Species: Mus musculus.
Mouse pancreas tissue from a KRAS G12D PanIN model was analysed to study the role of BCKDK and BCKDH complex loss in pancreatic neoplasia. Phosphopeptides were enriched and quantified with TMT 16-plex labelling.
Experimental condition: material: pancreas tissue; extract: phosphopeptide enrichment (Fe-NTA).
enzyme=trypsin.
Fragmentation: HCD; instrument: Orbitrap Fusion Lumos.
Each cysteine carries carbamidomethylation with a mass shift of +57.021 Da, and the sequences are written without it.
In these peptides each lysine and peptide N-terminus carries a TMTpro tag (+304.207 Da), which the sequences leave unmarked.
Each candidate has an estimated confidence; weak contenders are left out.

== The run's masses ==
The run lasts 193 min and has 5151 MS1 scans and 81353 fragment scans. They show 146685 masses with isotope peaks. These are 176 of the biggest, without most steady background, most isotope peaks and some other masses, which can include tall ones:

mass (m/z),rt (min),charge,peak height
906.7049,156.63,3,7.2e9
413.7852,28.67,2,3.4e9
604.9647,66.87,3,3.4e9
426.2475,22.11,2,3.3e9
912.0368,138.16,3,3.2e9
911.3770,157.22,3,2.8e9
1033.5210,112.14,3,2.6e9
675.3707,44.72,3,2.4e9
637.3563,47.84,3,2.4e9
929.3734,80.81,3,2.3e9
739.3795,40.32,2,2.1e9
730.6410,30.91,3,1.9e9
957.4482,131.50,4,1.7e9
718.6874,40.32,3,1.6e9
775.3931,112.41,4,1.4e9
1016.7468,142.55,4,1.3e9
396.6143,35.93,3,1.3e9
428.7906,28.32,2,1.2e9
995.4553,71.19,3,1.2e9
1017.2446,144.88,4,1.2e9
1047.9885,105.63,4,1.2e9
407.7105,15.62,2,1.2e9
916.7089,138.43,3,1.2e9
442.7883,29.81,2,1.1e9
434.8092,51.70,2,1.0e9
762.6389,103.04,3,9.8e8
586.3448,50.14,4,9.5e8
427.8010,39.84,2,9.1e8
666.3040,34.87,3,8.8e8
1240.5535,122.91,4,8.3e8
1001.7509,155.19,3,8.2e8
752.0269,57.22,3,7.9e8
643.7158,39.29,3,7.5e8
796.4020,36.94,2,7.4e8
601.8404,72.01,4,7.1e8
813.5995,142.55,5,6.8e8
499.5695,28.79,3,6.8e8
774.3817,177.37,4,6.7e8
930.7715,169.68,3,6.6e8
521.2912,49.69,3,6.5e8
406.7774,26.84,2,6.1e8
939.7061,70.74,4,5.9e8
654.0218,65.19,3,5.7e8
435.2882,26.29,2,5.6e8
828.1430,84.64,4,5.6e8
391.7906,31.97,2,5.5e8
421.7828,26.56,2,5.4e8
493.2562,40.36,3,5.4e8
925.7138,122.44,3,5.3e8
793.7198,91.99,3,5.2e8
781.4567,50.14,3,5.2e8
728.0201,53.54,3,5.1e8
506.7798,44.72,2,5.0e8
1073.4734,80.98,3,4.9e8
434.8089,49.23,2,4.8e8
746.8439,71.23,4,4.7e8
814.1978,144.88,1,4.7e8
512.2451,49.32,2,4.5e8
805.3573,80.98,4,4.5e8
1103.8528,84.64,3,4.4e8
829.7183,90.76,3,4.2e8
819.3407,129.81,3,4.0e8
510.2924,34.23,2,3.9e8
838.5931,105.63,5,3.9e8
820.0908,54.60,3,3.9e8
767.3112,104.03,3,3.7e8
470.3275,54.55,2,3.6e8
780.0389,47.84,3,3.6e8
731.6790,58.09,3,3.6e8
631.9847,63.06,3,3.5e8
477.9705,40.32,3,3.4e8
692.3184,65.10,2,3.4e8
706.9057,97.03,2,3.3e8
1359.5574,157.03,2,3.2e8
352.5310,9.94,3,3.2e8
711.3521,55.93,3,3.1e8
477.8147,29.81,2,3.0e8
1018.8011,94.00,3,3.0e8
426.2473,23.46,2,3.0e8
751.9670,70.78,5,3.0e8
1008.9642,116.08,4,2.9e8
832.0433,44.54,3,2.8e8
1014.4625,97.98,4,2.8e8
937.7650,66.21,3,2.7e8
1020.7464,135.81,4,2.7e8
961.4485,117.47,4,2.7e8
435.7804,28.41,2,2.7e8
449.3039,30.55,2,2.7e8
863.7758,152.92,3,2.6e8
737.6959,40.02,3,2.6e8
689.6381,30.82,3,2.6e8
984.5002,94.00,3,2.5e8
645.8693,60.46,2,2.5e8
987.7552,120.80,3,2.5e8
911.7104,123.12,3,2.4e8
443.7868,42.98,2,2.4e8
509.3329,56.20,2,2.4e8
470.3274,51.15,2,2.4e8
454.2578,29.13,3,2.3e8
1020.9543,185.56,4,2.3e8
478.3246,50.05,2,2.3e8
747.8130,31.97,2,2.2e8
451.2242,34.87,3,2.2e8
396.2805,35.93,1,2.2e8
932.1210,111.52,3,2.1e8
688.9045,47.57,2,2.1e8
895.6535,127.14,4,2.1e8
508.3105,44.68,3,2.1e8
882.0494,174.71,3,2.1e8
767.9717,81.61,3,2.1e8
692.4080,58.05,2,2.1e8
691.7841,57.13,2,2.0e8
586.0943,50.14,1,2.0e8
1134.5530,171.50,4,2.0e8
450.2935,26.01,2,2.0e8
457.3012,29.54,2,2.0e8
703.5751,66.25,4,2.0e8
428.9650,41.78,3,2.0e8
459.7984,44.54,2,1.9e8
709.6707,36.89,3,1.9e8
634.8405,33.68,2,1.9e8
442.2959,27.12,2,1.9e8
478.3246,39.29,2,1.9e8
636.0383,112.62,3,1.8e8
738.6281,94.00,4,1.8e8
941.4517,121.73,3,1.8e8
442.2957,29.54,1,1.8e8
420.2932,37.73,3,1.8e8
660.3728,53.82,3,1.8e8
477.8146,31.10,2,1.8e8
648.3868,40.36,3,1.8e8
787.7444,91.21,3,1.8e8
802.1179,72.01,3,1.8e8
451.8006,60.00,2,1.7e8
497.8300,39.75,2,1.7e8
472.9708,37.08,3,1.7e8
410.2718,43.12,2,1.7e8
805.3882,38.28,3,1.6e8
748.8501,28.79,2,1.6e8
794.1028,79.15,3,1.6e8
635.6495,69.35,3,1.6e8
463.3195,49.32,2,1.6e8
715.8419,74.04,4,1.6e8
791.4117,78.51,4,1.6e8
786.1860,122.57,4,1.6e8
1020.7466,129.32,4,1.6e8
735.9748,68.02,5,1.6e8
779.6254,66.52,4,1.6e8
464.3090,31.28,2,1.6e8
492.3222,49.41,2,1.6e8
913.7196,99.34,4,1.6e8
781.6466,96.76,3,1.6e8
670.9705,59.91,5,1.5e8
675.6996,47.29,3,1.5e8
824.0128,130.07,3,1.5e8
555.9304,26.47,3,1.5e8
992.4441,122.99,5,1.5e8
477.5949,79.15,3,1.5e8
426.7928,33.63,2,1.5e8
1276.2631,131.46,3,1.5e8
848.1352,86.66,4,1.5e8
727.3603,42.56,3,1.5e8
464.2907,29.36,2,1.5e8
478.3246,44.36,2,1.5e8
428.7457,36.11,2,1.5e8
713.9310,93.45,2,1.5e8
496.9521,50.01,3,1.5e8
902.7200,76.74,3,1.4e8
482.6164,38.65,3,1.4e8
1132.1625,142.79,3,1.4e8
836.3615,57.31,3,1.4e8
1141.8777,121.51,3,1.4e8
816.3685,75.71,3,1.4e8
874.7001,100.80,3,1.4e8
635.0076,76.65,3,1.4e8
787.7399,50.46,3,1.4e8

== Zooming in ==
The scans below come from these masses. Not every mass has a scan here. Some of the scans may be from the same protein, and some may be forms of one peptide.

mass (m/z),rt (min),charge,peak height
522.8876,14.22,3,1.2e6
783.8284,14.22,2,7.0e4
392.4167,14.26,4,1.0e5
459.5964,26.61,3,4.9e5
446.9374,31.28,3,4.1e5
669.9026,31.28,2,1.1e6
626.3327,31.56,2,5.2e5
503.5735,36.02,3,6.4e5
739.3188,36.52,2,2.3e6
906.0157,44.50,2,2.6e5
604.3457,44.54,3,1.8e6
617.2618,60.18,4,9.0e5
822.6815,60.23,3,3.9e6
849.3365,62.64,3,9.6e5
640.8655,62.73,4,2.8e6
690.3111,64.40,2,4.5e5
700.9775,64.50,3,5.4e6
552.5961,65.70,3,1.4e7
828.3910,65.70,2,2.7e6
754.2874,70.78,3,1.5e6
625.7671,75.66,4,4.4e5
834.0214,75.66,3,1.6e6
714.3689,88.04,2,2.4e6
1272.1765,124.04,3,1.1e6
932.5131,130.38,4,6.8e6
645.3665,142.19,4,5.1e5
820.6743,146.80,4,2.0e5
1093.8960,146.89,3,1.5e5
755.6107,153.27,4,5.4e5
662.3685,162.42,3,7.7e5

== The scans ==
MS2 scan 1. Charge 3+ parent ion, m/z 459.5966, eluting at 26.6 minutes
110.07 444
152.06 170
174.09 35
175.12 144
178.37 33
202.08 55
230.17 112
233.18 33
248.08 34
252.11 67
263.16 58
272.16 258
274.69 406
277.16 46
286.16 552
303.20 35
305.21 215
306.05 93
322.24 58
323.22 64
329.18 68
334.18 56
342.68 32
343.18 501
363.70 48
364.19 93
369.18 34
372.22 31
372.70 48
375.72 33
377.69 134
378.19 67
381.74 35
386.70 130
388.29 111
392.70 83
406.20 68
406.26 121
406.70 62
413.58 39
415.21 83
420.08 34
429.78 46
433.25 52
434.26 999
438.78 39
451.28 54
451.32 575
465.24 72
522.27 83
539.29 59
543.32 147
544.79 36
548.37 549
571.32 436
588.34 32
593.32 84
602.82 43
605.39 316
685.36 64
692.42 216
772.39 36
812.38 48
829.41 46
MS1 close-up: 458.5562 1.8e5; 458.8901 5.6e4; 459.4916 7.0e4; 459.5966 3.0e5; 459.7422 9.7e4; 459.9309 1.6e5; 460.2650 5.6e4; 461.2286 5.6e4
Interpreted peaks:
mz,ion
451.32,y1
548.37,y2
274.69,y2++
605.39,y3
303.20,y3++
692.42,y4
434.26,b1
571.32,b2
286.16,b2++
685.36,b3
343.18,b3++
772.39,b4
386.70,b4++
829.41,b5
415.21,b5++
277.16,b2-H2O++
334.18,b3-H2O++
377.69,b4-H2O++
378.19,b4-NH3++
812.38,b5-NH3
406.20,b5-H2O++
406.70,b5-NH3++
406.26,a1
543.32,a2
174.09,int(NS-CO)
202.08,int(NS)
252.11,int(HN)
110.07,imm(H)
305.21,cleaved tag
Best candidate: EHNSGPK
Confidence in the match: 99%

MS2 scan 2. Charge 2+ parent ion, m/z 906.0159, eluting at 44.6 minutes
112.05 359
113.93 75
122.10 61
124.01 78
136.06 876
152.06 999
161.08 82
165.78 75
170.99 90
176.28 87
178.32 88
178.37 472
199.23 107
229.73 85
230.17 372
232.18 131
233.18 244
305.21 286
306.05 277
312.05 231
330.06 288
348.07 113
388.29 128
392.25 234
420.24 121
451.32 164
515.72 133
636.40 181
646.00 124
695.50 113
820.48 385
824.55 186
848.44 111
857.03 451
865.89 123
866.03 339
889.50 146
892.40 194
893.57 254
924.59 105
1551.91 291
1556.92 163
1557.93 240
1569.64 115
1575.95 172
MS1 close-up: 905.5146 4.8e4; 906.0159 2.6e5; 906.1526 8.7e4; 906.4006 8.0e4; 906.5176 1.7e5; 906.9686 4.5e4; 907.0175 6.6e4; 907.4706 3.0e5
Interpreted peaks:
mz,ion
451.32,y1
636.40,y3
820.48,y5
392.25,b1
824.55,b2
889.50,y6-H3PO4
893.57,b3-H3PO4
857.03,precursor-H3PO4++
305.21,cleaved tag
Best candidate: SKS(+79.97)PSGQK
Confidence in the match: 98%

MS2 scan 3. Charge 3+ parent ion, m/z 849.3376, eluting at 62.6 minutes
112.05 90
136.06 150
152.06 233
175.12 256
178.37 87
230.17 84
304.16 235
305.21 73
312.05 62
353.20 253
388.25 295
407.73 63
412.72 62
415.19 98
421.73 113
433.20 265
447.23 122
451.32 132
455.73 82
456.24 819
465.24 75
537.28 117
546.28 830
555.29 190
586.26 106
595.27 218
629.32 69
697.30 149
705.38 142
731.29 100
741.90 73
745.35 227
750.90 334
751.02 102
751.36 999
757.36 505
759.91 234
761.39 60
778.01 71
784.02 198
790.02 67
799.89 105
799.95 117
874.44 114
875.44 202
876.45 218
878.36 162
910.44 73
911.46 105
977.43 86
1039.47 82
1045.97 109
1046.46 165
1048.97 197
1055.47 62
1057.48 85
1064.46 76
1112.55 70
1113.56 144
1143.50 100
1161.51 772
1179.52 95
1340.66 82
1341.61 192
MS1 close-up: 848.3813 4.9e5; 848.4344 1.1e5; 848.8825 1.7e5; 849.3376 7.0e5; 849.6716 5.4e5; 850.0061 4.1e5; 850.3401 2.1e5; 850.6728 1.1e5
Interpreted peaks:
mz,ion
175.12,y1
304.16,y2
433.20,y3
705.38,b3
353.20,b3++
421.73,b4++
415.19,y3-H2O
731.29,y6-H3PO4
878.36,y7-H3PO4
977.43,y8-H3PO4
1064.46,y9-H3PO4
1161.51,y10-H3PO4
412.72,b4-H2O++
911.46,b5-H3PO4
456.24,b5-H3PO4++
595.27,b7-H3PO4++
305.21,cleaved tag
Best candidate: ERDHS(+79.97)PT(+79.97)PSVFNS(+79.97)DEER
Confidence in the match: 99%

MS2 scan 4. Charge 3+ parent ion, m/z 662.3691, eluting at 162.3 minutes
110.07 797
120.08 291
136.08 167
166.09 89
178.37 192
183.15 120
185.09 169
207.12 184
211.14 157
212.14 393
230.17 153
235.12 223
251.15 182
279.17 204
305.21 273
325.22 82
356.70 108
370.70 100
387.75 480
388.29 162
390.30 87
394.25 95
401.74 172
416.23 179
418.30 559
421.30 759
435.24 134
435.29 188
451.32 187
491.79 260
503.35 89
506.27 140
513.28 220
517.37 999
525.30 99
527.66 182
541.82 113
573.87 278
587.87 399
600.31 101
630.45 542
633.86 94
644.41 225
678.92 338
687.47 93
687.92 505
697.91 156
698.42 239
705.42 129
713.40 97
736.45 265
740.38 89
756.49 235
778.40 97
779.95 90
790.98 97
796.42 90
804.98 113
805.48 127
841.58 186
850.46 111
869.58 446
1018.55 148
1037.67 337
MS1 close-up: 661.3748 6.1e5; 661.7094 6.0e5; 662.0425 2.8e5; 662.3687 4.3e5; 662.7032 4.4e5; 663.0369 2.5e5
Interpreted peaks:
mz,ion
166.09,y1
279.17,y2
416.23,y3
513.28,y4
600.31,y5
713.40,y6
850.46,y7
1018.55,y9
418.30,b1
517.37,b2
630.45,b3
687.47,b4
756.49,b5-H3PO4
869.58,b6-H3PO4
1037.67,b8-H3PO4
587.87,b9-H3PO4++
644.41,b10-H3PO4++
687.92,b11-H3PO4++
736.45,b12-H3PO4++
804.98,b13-H3PO4++
390.30,a1
183.15,int(LP-CO)
185.09,int(SP)
207.12,int(PH-CO)
211.14,int(LP)
235.12,int(PH)
251.15,int(HL)
435.24,int(HLSP)
506.27,int(PAHLS)
110.07,imm(H)
120.08,imm(F)
305.21,cleaved tag
805.48,b13-H3PO4++ isotope
Best candidate: LVIGS(+79.97)LPAHLSPHLF
Confidence in the match: 99%

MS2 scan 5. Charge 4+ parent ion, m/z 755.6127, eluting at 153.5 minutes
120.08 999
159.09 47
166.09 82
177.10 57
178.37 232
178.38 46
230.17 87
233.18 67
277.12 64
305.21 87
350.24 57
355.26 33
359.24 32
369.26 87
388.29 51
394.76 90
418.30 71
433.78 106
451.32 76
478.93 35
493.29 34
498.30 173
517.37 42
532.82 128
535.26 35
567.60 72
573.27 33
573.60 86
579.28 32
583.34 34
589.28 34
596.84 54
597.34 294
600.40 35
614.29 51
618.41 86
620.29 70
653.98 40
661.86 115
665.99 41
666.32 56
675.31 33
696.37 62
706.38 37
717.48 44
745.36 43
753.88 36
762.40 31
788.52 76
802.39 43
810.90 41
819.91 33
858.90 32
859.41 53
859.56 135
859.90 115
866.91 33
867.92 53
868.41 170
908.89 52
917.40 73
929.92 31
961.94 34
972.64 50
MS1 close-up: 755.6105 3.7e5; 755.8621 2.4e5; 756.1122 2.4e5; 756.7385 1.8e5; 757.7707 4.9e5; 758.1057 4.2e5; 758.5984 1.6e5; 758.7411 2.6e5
Interpreted peaks:
mz,ion
166.09,y1
418.30,b1
517.37,b2
618.41,b3
717.48,b4
788.52,b5
859.56,b6
972.64,b7
277.12,y2-H2O
600.40,b3-H2O
120.08,imm(F)
305.21,cleaved tag
Best candidate: IVTVAAISQDSNPAT(+79.97)PNVSTNMEEF
Confidence in the match: 35%
Next best: IVTVAAISQDSNPATPNVS(+79.97)TNMEEF (prob. 20%); IVTVAAIS(+79.97)QDSNPATPNVSTNMEEF (prob. 15%); IVTVAAISQDS(+79.97)NPATPNVSTNMEEF (prob. 10%)

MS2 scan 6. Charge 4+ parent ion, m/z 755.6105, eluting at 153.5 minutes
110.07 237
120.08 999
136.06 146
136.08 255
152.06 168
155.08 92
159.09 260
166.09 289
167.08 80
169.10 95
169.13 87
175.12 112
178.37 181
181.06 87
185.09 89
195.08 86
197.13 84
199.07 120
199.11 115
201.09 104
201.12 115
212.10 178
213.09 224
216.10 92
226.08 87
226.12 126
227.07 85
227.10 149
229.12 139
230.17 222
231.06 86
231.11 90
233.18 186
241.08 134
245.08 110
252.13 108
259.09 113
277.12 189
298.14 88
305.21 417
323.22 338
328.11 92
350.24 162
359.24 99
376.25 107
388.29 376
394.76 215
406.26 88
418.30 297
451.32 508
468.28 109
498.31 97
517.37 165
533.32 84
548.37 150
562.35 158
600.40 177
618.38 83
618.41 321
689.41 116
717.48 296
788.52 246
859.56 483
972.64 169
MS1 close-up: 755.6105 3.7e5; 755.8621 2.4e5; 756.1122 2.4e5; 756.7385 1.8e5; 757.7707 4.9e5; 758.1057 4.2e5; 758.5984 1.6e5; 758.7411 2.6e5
Interpreted peaks:
mz,ion
166.09,y1
418.30,b1
517.37,b2
618.41,b3
717.48,b4
788.52,b5
859.56,b6
972.64,b7
277.12,y2-H2O
600.40,b3-H2O
120.08,imm(F)
305.21,cleaved tag
Best candidate: IVTVAAISQDSNPAT(+79.97)PNVSTNMEEF
Confidence in the match: 25%
Next best: IVTVAAIS(+79.97)QDSNPATPNVSTNMEEF (prob. 25%); IVTVAAISQDSNPATPNVS(+79.97)TNMEEF (prob. 15%); IVTVAAISQDS(+79.97)NPATPNVSTNMEEF (prob. 10%)

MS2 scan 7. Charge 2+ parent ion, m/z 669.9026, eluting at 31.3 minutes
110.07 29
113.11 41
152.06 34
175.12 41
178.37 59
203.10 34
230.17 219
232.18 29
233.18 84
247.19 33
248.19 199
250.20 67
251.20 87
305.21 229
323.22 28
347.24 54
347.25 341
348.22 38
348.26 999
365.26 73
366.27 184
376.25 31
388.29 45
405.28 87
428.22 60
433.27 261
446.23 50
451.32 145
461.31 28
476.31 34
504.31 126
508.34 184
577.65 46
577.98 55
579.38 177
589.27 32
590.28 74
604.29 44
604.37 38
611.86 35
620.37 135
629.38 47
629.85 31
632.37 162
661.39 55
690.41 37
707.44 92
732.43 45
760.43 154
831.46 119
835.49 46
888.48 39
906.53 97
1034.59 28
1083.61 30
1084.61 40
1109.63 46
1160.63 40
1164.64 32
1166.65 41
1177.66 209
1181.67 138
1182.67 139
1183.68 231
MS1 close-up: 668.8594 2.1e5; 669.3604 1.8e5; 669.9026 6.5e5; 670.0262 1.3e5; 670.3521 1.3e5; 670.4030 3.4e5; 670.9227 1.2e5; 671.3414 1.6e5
Interpreted peaks:
mz,ion
451.32,y1
508.34,y2
579.38,y3
707.44,y4
835.49,y5
906.53,y6
433.27,b1
504.31,b2
632.37,b3
760.43,b4
831.46,b5
888.48,b6
690.41,y4-NH3
405.28,a1
476.31,a2
604.37,a3
732.43,a4
661.39,precursor-NH3++
305.21,cleaved tag
Best candidate: QAQQAGK
Confidence in the match: 99%

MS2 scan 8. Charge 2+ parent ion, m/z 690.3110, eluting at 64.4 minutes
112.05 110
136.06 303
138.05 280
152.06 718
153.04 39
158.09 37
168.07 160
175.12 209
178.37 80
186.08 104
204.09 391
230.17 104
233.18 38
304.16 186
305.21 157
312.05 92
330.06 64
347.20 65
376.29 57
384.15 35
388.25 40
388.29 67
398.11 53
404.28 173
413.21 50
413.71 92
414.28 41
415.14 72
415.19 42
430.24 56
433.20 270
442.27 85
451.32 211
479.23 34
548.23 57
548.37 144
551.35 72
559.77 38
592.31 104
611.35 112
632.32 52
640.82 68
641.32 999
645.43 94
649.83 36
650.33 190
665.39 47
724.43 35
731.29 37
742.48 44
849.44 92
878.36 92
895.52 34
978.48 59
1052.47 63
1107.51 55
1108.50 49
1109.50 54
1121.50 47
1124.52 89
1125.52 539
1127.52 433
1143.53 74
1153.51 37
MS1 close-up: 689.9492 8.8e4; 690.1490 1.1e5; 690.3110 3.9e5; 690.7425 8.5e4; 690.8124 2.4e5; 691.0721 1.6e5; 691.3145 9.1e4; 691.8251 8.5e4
Against scan 3, the neutral mass is about 1166.38 Da lighter. The peaks in common include scan 3's y1, y2 and y3.
Interpreted peaks:
mz,ion
175.12,y1
304.16,y2
433.20,y3
548.23,y4
415.14,y6++
404.28,b1
551.35,b2
665.39,b3
158.09,y1-NH3
415.19,y3-H2O
731.29,y6-H3PO4
878.36,y7-H3PO4
849.44,b5-H3PO4
978.48,b6-H3PO4
376.29,a1
641.32,precursor-H3PO4++
305.21,cleaved tag
Best candidate: VFNS(+79.97)DEER
Confidence in the match: 99%

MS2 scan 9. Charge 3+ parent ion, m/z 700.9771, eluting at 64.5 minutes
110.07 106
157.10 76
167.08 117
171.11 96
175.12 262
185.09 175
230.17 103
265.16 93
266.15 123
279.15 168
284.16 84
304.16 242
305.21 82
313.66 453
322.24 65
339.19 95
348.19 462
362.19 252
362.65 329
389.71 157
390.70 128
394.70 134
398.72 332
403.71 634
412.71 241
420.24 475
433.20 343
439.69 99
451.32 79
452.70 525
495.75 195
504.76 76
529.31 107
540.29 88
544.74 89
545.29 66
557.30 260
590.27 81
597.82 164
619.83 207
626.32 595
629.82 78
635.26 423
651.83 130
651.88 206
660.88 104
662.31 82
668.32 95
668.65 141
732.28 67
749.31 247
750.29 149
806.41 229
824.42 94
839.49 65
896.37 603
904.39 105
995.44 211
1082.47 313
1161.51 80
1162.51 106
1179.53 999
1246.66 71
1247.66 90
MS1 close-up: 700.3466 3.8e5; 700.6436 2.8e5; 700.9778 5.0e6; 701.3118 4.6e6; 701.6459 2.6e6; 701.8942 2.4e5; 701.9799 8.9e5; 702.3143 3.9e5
Compared with scan 3, this peptide measures about 445.08 Da lighter. Recurring here: that scan's y1, y2 and y3.
Interpreted peaks:
mz,ion
175.12,y1
304.16,y2
433.20,y3
635.26,y5
749.31,y6
896.37,y7
995.44,y8
1082.47,y9
1179.53,y10
590.27,y10++
420.24,b1
557.30,b2
279.15,b2++
362.65,b3++
732.28,y6-NH3
439.69,y7-H2O++
1161.51,y10-H2O
1162.51,y10-NH3
626.32,b3-H3PO4
313.66,b3-H3PO4++
362.19,b4-H3PO4++
824.42,b5-H3PO4
904.39,b5-H2O
412.71,b5-H3PO4++
452.70,b5-H2O++
504.76,b7-H3PO4++
544.74,b7-H2O++
529.31,a2
668.32,precursor-H3PO4+++
157.10,int(PS-CO)
167.08,int(PS-H2O)
185.09,int(PS)
266.15,int(PSV-H2O)
284.16,int(PSV)
110.07,imm(H)
305.21,cleaved tag
668.65,precursor-H3PO4+++ isotope
Best candidate: DHS(+79.97)PTPSVFNSDEER
Confidence in the match: 99%

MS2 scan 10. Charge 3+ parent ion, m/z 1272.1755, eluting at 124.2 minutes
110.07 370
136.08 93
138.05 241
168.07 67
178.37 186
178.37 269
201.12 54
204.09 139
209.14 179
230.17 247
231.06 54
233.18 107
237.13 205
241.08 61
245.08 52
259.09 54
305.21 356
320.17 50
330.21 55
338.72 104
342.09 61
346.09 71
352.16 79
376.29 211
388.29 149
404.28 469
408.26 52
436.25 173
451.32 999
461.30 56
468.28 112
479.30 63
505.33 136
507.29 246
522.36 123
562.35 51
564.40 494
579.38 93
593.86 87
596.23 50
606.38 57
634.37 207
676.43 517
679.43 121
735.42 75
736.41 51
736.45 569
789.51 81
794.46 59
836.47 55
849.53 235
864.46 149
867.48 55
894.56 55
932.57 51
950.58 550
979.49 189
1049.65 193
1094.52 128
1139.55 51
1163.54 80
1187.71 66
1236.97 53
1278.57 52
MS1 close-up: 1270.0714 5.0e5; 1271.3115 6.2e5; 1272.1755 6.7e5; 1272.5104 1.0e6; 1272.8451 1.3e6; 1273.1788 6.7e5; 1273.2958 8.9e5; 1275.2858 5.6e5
Interpreted peaks:
mz,ion
451.32,y1
564.40,y2
679.43,y3
736.45,y4
849.53,y5
950.58,y6
1049.65,y7
593.86,y8++
404.28,b1
505.33,b2
634.37,b3
735.42,b4
864.46,b5
979.49,b6
1094.52,b7
932.57,y6-H2O
1163.54,b8-H3PO4
1278.57,b9-H3PO4
376.29,a1
606.38,a3
836.47,a5
201.12,int(VT)
209.14,int(VH-CO)
231.06,int(DD)
237.13,int(VH)
245.08,int(ED)
346.09,int(DDD)
352.16,int(DVH)
110.07,imm(H)
305.21,cleaved tag
Best candidate: VTETEDDS(+79.97)DS(+79.97)DS(+79.97)DDDEDDVHVTIGDIK
Confidence in the match: 90%

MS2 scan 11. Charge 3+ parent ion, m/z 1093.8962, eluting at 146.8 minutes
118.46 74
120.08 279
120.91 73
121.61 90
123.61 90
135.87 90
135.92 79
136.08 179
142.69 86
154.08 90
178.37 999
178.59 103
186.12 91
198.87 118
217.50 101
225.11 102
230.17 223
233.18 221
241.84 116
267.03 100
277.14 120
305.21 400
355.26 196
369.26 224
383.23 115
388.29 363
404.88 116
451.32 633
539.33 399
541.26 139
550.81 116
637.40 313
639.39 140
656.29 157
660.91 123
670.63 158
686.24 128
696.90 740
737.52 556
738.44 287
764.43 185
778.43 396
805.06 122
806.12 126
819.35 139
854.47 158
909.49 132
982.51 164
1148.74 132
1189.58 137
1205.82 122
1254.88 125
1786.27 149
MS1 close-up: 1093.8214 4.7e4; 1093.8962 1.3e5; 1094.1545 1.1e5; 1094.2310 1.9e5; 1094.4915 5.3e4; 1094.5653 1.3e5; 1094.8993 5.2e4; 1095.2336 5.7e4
Interpreted peaks:
mz,ion
451.32,y1
637.40,y2
738.44,y3
982.51,y5
737.52,b1
369.26,b1++
539.33,b5++
639.39,b7++
696.90,b8++
778.43,b9++
541.26,int(PGADLS)
120.08,imm(F)
136.08,imm(Y)
305.21,cleaved tag
Best candidate: KPGADLSDYFNYGFNEDTWK
Confidence in the match: 90%

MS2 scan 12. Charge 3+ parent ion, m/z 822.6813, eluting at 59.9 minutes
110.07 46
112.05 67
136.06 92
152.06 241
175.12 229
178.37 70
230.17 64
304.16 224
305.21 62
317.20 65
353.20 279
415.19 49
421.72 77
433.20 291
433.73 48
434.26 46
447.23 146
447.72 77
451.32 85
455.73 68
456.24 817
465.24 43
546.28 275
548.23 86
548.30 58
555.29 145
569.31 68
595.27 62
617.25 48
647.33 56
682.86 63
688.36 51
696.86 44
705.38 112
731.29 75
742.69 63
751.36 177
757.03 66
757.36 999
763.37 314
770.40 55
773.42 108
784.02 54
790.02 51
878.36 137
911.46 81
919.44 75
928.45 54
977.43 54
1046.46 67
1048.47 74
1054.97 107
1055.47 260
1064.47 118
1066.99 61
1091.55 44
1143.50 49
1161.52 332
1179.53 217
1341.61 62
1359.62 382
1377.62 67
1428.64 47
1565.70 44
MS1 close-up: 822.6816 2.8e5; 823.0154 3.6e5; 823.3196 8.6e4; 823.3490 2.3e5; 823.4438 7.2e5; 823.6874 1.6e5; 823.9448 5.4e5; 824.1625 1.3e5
Against scan 3, the neutral mass is about 79.97 Da lighter. Recurring here: that scan's b3, b3++, b4++, y1, y2 and y3.
Interpreted peaks:
mz,ion
175.12,y1
304.16,y2
433.20,y3
548.23,y4
434.26,b1
705.38,b3
353.20,b3++
421.72,b4++
415.19,y3-H2O
617.25,y5-H3PO4
731.29,y6-H3PO4
878.36,y7-H3PO4
977.43,y8-H3PO4
1064.47,y9-H3PO4
1161.52,y10-H3PO4
1359.62,y12-H3PO4
688.36,b3-NH3
911.46,b5-H3PO4
456.24,b5-H3PO4++
555.29,b7-H3PO4++
595.27,b7-H2O++
647.33,b9-H3PO4++
696.86,b10-H3PO4++
770.40,b11-H3PO4++
790.02,precursor-H3PO4+++
110.07,imm(H)
305.21,cleaved tag
Best candidate: ERDHS(+79.97)PTPSVFNS(+79.97)DEER
Confidence in the match: 98%

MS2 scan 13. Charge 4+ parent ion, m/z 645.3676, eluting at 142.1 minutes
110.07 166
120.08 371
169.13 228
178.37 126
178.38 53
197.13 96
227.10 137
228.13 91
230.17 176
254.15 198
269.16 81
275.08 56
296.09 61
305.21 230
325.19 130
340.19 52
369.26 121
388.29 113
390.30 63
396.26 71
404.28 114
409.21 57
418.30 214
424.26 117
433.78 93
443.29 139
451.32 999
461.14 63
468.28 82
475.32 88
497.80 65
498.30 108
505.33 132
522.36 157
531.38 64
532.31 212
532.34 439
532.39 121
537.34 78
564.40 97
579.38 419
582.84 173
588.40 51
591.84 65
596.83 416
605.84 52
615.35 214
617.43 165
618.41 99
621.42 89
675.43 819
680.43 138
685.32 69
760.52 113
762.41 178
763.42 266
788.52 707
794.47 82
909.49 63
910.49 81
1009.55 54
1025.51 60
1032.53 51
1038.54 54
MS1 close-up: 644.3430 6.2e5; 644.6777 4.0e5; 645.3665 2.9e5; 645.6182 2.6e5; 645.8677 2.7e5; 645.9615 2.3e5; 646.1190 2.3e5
Interpreted peaks:
mz,ion
451.32,y1
522.36,y2
579.38,y3
680.43,y4
794.47,y5
909.49,y6
418.30,b1
505.33,b2
618.41,b3
675.43,b4
788.52,b5
390.30,a1
760.52,a5
228.13,int(VGA)
254.15,int(PVG)
325.19,int(PVGA)
424.26,int(PVGAV)
461.14,int(NCAD)
537.34,int(PVGAVI)
305.21,cleaved tag
Best candidate: ISLGLPVGAVINCADNTGAK
Confidence in the match: 99%

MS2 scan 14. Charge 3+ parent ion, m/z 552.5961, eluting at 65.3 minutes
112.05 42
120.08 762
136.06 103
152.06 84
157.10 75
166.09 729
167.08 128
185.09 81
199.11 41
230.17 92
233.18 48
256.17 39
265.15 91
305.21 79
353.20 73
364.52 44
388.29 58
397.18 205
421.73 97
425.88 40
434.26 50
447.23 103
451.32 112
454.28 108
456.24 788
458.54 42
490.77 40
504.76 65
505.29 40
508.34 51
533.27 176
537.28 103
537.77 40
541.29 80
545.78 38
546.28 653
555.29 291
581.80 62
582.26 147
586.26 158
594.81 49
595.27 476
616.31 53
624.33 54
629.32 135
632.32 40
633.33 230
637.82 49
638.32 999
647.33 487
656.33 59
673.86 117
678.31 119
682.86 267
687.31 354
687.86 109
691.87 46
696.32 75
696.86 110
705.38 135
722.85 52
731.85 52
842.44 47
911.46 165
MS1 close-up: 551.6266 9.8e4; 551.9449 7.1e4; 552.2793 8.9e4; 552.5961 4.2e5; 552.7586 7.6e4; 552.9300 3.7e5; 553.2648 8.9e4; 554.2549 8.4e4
Against scan 12, the neutral mass is about 810.26 Da lighter. Recurring here: that scan's b1, b3, b3++ and b4++.
Interpreted peaks:
mz,ion
166.09,y1
265.15,y2
434.26,b1
705.38,b3
353.20,b3++
842.44,b4
421.73,b4++
696.32,b9++
911.46,b5-H3PO4
456.24,b5-H3PO4++
504.76,b6-H3PO4++
555.29,b7-H3PO4++
595.27,b7-H2O++
687.31,b9-H2O++
696.86,b10-H3PO4++
157.10,int(PS-CO)
167.08,int(PS-H2O)
185.09,int(PS)
199.11,int(PT)
120.08,imm(F)
305.21,cleaved tag
Best candidate: ERDHS(+79.97)PTPSVF
Confidence in the match: 95%

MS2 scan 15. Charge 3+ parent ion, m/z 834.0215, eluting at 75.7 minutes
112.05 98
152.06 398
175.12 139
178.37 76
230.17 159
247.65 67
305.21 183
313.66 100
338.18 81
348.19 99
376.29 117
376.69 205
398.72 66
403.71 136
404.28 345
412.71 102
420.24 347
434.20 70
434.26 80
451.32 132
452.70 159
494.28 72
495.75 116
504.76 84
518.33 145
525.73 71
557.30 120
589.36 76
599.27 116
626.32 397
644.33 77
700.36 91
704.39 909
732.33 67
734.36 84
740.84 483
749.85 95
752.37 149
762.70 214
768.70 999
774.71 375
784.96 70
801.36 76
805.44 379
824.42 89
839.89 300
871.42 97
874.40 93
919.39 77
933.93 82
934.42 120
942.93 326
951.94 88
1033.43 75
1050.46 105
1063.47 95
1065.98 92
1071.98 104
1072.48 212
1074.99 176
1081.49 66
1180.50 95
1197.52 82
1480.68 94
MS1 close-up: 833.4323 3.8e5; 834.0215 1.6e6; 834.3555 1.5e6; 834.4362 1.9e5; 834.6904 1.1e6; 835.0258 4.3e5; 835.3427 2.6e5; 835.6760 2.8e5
Against scan 9, this peptide measures about 399.13 Da heavier. Shared peaks include scan 9's b1, b2 and y1.
Interpreted peaks:
mz,ion
175.12,y1
338.18,y2
494.28,y3
247.65,y3++
752.37,y5
376.69,y5++
434.20,y6++
420.24,b1
557.30,b2
734.36,y5-H2O
1050.46,y8-H3PO4
525.73,y8-H3PO4++
1197.52,y9-H3PO4
599.27,y9-H3PO4++
1480.68,y12-H3PO4
740.84,y12-H3PO4++
839.89,y14-H3PO4++
626.32,b3-H3PO4
313.66,b3-H3PO4++
824.42,b5-H3PO4
412.71,b5-H3PO4++
452.70,b5-H2O++
504.76,b7-H3PO4++
801.36,precursor-H3PO4+++
305.21,cleaved tag
Best candidate: DHS(+79.97)PTPSVFNS(+79.97)DEERYR
Confidence in the match: 90%
Next best: DHSPT(+79.97)PSVFNS(+79.97)DEERYR (prob. 10%)

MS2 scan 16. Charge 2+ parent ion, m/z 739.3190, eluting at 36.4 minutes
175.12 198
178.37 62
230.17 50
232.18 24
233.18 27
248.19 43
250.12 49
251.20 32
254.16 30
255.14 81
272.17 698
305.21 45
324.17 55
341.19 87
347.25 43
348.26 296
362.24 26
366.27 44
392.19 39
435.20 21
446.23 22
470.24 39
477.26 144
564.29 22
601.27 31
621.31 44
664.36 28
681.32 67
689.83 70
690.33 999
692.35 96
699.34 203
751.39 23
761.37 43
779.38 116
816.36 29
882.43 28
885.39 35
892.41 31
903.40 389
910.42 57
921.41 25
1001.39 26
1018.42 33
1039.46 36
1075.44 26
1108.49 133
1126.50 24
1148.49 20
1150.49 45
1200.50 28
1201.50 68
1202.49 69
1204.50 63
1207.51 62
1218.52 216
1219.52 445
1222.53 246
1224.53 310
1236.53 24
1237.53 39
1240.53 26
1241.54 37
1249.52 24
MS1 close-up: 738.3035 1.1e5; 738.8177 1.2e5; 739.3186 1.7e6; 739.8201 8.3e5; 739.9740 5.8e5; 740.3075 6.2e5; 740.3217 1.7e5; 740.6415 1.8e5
Interpreted peaks:
mz,ion
175.12,y1
272.17,y2
362.24,b1
477.26,b2
564.29,b3
621.31,b4
692.35,b5
779.38,b6
910.42,b7
1039.46,b8
254.16,y2-H2O
255.14,y2-NH3
341.19,y3-H3PO4
470.24,y4-H3PO4
601.27,y5-H3PO4
816.36,y8-H3PO4
903.40,y9-H3PO4
1018.42,y10-H3PO4
761.37,b6-H2O
892.41,b7-H2O
1108.49,b9-H3PO4
664.36,a5
751.39,a6
882.43,a7
690.33,precursor-H3PO4++
305.21,cleaved tag
Best candidate: GDSGASMES(+79.97)PR
Confidence in the match: 99%

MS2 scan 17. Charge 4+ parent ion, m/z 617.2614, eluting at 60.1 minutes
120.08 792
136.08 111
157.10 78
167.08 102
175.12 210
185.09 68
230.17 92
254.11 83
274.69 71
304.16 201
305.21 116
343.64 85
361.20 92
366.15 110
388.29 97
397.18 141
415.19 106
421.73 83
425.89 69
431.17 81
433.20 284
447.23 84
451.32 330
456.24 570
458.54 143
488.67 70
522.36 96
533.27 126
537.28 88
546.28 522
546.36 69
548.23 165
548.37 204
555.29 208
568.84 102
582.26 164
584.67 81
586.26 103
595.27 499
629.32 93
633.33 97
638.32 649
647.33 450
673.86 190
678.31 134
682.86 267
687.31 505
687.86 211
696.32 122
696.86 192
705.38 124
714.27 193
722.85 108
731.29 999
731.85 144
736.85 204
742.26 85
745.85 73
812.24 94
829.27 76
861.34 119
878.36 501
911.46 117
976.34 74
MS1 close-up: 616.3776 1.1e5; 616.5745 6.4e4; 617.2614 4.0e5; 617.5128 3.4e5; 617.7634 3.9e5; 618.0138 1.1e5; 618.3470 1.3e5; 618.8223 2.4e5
The same neutral mass as scan 12, at another charge and at about the same time. Shared peaks include scan 12's b3, b4++, y1, y2, y3 and y4.
Interpreted peaks:
mz,ion
175.12,y1
304.16,y2
433.20,y3
548.23,y4
829.27,y6
976.34,y7
488.67,y7++
705.38,b3
421.73,b4++
696.32,b9++
745.85,b10++
415.19,y3-H2O
731.29,y6-H3PO4
812.24,y6-NH3
366.15,y6-H3PO4++
878.36,y7-H3PO4
911.46,b5-H3PO4
456.24,b5-H3PO4++
555.29,b7-H3PO4++
595.27,b7-H2O++
647.33,b9-H3PO4++
687.31,b9-H2O++
696.86,b10-H3PO4++
736.85,b10-H2O++
157.10,int(PS-CO)
167.08,int(PS-H2O)
185.09,int(PS)
120.08,imm(F)
305.21,cleaved tag
Best candidate: ERDHS(+79.97)PTPSVFNS(+79.97)DEER
Confidence in the match: 98%

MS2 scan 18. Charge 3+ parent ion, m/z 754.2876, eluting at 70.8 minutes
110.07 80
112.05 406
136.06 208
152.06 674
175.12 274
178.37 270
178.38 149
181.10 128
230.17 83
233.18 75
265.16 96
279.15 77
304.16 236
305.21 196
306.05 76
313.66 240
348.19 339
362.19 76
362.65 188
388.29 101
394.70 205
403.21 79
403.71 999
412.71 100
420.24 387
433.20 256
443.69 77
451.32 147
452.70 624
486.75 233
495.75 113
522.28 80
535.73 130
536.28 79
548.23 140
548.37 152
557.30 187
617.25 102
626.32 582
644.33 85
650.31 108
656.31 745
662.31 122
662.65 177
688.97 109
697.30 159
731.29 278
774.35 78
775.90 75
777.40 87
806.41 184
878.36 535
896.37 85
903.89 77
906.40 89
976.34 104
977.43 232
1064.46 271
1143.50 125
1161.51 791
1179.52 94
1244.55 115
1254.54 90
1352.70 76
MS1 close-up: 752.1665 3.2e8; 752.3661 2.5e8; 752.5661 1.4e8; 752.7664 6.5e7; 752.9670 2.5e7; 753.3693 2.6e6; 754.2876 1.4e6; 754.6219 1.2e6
Compared with scan 9, this peptide measures about 159.93 Da heavier. The peaks in common include that scan's b1, b2, b2++, b3++, y1, y2 and y3.
Interpreted peaks:
mz,ion
175.12,y1
304.16,y2
433.20,y3
548.23,y4
976.34,y7
420.24,b1
557.30,b2
279.15,b2++
362.65,b3++
617.25,y5-H3PO4
731.29,y6-H3PO4
878.36,y7-H3PO4
977.43,y8-H3PO4
1064.46,y9-H3PO4
1161.51,y10-H3PO4
626.32,b3-H3PO4
313.66,b3-H3PO4++
362.19,b4-H3PO4++
452.70,b5-H3PO4++
110.07,imm(H)
305.21,cleaved tag
Best candidate: DHS(+79.97)PT(+79.97)PSVFNS(+79.97)DEER
Confidence in the match: 99%

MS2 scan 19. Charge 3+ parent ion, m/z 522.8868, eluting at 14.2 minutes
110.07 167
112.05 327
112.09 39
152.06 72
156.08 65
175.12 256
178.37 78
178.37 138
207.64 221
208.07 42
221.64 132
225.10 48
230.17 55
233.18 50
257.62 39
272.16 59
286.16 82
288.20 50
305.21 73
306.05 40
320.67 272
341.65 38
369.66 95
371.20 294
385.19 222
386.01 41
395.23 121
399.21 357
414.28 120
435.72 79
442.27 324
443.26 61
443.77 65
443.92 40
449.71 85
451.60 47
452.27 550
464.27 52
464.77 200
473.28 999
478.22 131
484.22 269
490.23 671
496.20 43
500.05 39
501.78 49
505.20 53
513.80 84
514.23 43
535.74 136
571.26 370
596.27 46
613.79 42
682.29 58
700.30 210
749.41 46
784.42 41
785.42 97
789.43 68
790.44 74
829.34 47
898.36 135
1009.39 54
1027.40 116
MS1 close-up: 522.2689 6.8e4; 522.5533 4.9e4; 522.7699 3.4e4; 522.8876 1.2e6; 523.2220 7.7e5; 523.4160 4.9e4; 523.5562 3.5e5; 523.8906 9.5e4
Interpreted peaks:
mz,ion
175.12,y1
399.21,y3
514.23,y4
257.62,y4++
571.26,y5
700.30,y6
829.34,y7
442.27,b1
221.64,b1++
286.16,b2++
369.66,b3++
682.29,y6-H2O
341.65,y6-H2O++
898.36,y8-H3PO4
1027.40,y9-H3PO4
320.67,b3-H3PO4++
385.19,b4-H3PO4++
449.71,b5-H3PO4++
478.22,b6-H3PO4++
535.74,b7-H3PO4++
414.28,a1
490.23,precursor-H3PO4+++
225.10,int(SH)
110.07,imm(H)
112.09,imm(R-NH3)
305.21,cleaved tag
Best candidate: HES(+79.97)EEGDSHR
Confidence in the match: 99%

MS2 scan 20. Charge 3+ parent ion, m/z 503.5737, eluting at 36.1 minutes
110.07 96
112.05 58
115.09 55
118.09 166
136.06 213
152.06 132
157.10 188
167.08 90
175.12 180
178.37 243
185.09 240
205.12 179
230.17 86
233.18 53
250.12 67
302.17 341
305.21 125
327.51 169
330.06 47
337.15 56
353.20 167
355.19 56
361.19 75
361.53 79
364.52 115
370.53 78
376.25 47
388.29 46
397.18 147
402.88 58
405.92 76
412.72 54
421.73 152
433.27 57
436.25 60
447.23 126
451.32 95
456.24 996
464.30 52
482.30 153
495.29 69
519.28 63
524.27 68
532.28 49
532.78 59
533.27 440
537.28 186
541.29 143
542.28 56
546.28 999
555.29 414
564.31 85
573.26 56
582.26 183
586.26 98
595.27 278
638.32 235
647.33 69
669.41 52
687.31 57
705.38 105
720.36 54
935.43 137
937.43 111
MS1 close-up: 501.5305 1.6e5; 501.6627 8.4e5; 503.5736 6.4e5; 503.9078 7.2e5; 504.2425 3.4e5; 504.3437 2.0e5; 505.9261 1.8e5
Against scan 14, the neutral mass is about 147.07 Da lighter. Recurring here: scan 14's b3, b3++ and b4++. Moved by the same mass: that scan's y2 to 118.09 (y1 here).
Interpreted peaks:
mz,ion
118.09,y1
205.12,y2
302.17,y3
705.38,b3
353.20,b3++
421.73,b4++
412.72,b4-H2O++
456.24,b5-H3PO4++
555.29,b7-H3PO4++
595.27,b7-H2O++
647.33,b9-H3PO4++
687.31,b9-H2O++
110.07,imm(H)
305.21,cleaved tag
Best candidate: ERDHS(+79.97)PTPSV
Confidence in the match: 95%

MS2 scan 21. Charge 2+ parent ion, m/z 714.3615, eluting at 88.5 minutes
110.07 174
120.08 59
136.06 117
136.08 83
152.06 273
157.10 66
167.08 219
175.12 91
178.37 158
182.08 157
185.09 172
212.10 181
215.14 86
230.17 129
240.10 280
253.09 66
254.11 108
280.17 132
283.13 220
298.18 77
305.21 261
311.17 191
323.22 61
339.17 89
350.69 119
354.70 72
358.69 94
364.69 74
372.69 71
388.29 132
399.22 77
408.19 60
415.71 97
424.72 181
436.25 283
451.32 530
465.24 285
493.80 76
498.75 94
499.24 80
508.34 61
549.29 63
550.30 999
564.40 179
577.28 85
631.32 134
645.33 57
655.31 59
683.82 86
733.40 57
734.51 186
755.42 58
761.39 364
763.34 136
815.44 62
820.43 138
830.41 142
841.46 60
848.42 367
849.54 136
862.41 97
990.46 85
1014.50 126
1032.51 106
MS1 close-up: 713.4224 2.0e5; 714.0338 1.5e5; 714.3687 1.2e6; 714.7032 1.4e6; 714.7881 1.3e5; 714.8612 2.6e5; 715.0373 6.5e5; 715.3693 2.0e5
Interpreted peaks:
mz,ion
182.08,y1
283.13,y2
436.25,b1
550.30,b2
761.39,b4
848.42,b5
1032.51,b7
830.41,b5-H2O
1014.50,b7-H2O
733.40,a4
820.43,a5
280.17,int(PSI-H2O)
298.18,int(PSI)
399.22,int(PSIT)
136.08,imm(Y)
305.21,cleaved tag
Best candidate: MNPNSPSITY
Confidence in the match: 99%

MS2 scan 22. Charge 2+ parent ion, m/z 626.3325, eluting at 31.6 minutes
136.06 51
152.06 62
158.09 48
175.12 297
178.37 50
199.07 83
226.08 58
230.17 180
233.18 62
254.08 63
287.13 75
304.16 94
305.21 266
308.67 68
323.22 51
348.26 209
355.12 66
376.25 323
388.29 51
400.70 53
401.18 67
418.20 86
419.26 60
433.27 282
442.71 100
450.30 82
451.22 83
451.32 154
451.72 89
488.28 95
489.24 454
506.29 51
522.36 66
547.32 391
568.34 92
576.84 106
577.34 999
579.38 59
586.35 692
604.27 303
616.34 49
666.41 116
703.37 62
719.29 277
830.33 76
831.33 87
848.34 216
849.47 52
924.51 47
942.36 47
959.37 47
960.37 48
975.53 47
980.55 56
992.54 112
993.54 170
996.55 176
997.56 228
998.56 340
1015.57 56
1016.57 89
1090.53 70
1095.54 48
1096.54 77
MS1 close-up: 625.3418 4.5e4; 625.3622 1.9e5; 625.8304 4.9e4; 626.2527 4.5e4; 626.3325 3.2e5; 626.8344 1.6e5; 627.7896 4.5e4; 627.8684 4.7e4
Interpreted peaks:
mz,ion
451.32,y1
522.36,y2
579.38,y3
666.41,y4
419.26,b2
488.28,b3-H3PO4
703.37,b6-H3PO4
577.34,precursor-H3PO4++
305.21,cleaved tag
Best candidate: GGS(+79.97)SGAK
Confidence in the match: 60%
Next best: GGSS(+79.97)GAK (prob. 20%)

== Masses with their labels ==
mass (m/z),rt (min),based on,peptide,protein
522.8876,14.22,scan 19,HES(+79.97)EEGDSHR,Fip1l1
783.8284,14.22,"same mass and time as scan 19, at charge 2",HES(+79.97)EEGDSHR,Fip1l1
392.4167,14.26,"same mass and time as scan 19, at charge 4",HES(+79.97)EEGDSHR,Fip1l1
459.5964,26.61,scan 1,EHNSGPK,Suclg1
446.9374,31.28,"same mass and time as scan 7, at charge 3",QAQQAGK,Erh
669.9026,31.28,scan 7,QAQQAGK,Erh
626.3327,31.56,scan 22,GGS(+79.97)SGAK (uncertain),"Rpl23, if the peptide is right"
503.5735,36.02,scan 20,ERDHS(+79.97)PTPSV,Fip1l1
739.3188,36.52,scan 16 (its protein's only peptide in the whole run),GDSGASMES(+79.97)PR,Rph3al (rests on one peptide)
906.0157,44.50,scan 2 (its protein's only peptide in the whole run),SKS(+79.97)PSGQK,Rbm12 (rests on one peptide)
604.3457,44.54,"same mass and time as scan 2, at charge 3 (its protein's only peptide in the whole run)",SKS(+79.97)PSGQK,Rbm12 (rests on one peptide)
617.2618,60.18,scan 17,ERDHS(+79.97)PTPSVFNS(+79.97)DEER,Fip1l1
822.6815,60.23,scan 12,ERDHS(+79.97)PTPSVFNS(+79.97)DEER,Fip1l1
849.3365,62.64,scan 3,ERDHS(+79.97)PT(+79.97)PSVFNS(+79.97)DEER,Fip1l1
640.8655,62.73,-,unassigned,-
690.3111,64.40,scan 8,VFNS(+79.97)DEER,Fip1l1
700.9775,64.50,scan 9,DHS(+79.97)PTPSVFNSDEER,Fip1l1
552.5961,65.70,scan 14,ERDHS(+79.97)PTPSVF,Fip1l1
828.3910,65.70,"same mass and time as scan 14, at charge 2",ERDHS(+79.97)PTPSVF,Fip1l1
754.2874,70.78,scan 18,DHS(+79.97)PT(+79.97)PSVFNS(+79.97)DEER,Fip1l1
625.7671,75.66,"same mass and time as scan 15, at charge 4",DHS(+79.97)PTPSVFNS(+79.97)DEERYR (site uncertain),Fip1l1
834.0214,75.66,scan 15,DHS(+79.97)PTPSVFNS(+79.97)DEERYR (site uncertain),Fip1l1
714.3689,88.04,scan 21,MNPNSPSITY,Erh
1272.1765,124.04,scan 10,VTETEDDS(+79.97)DS(+79.97)DS(+79.97)DDDEDDVHVTIGDIK,Fip1l1
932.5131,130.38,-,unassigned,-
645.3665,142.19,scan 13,ISLGLPVGAVINCADNTGAK,Rpl23
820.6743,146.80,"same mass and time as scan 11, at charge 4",KPGADLSDYFNYGFNEDTWK,Fip1l1
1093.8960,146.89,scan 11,KPGADLSDYFNYGFNEDTWK,Fip1l1
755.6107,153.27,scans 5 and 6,IVTVAAISQDSNPAT(+79.97)PNVSTNMEEF (only a guess),"Sp4, if the peptide is right"
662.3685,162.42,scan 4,LVIGS(+79.97)LPAHLSPHLF,Znrf2

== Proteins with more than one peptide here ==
- Scans 3, 8, 9, 10, 11, 12, 14, 15, 17, 18, 19 and 20: 9 peptides of Pre-mRNA 3'-end-processing factor FIP1 (Fip1l1, Q9D824). These scans cover residues 77-103, 166-185, 475-493 and 539-548 of its 581 residues.
- Scans 7 and 21: 2 peptides of Enhancer of rudimentary homolog (Erh, P84089). These scans cover residues 43-52 and 98-104 of its 104 residues.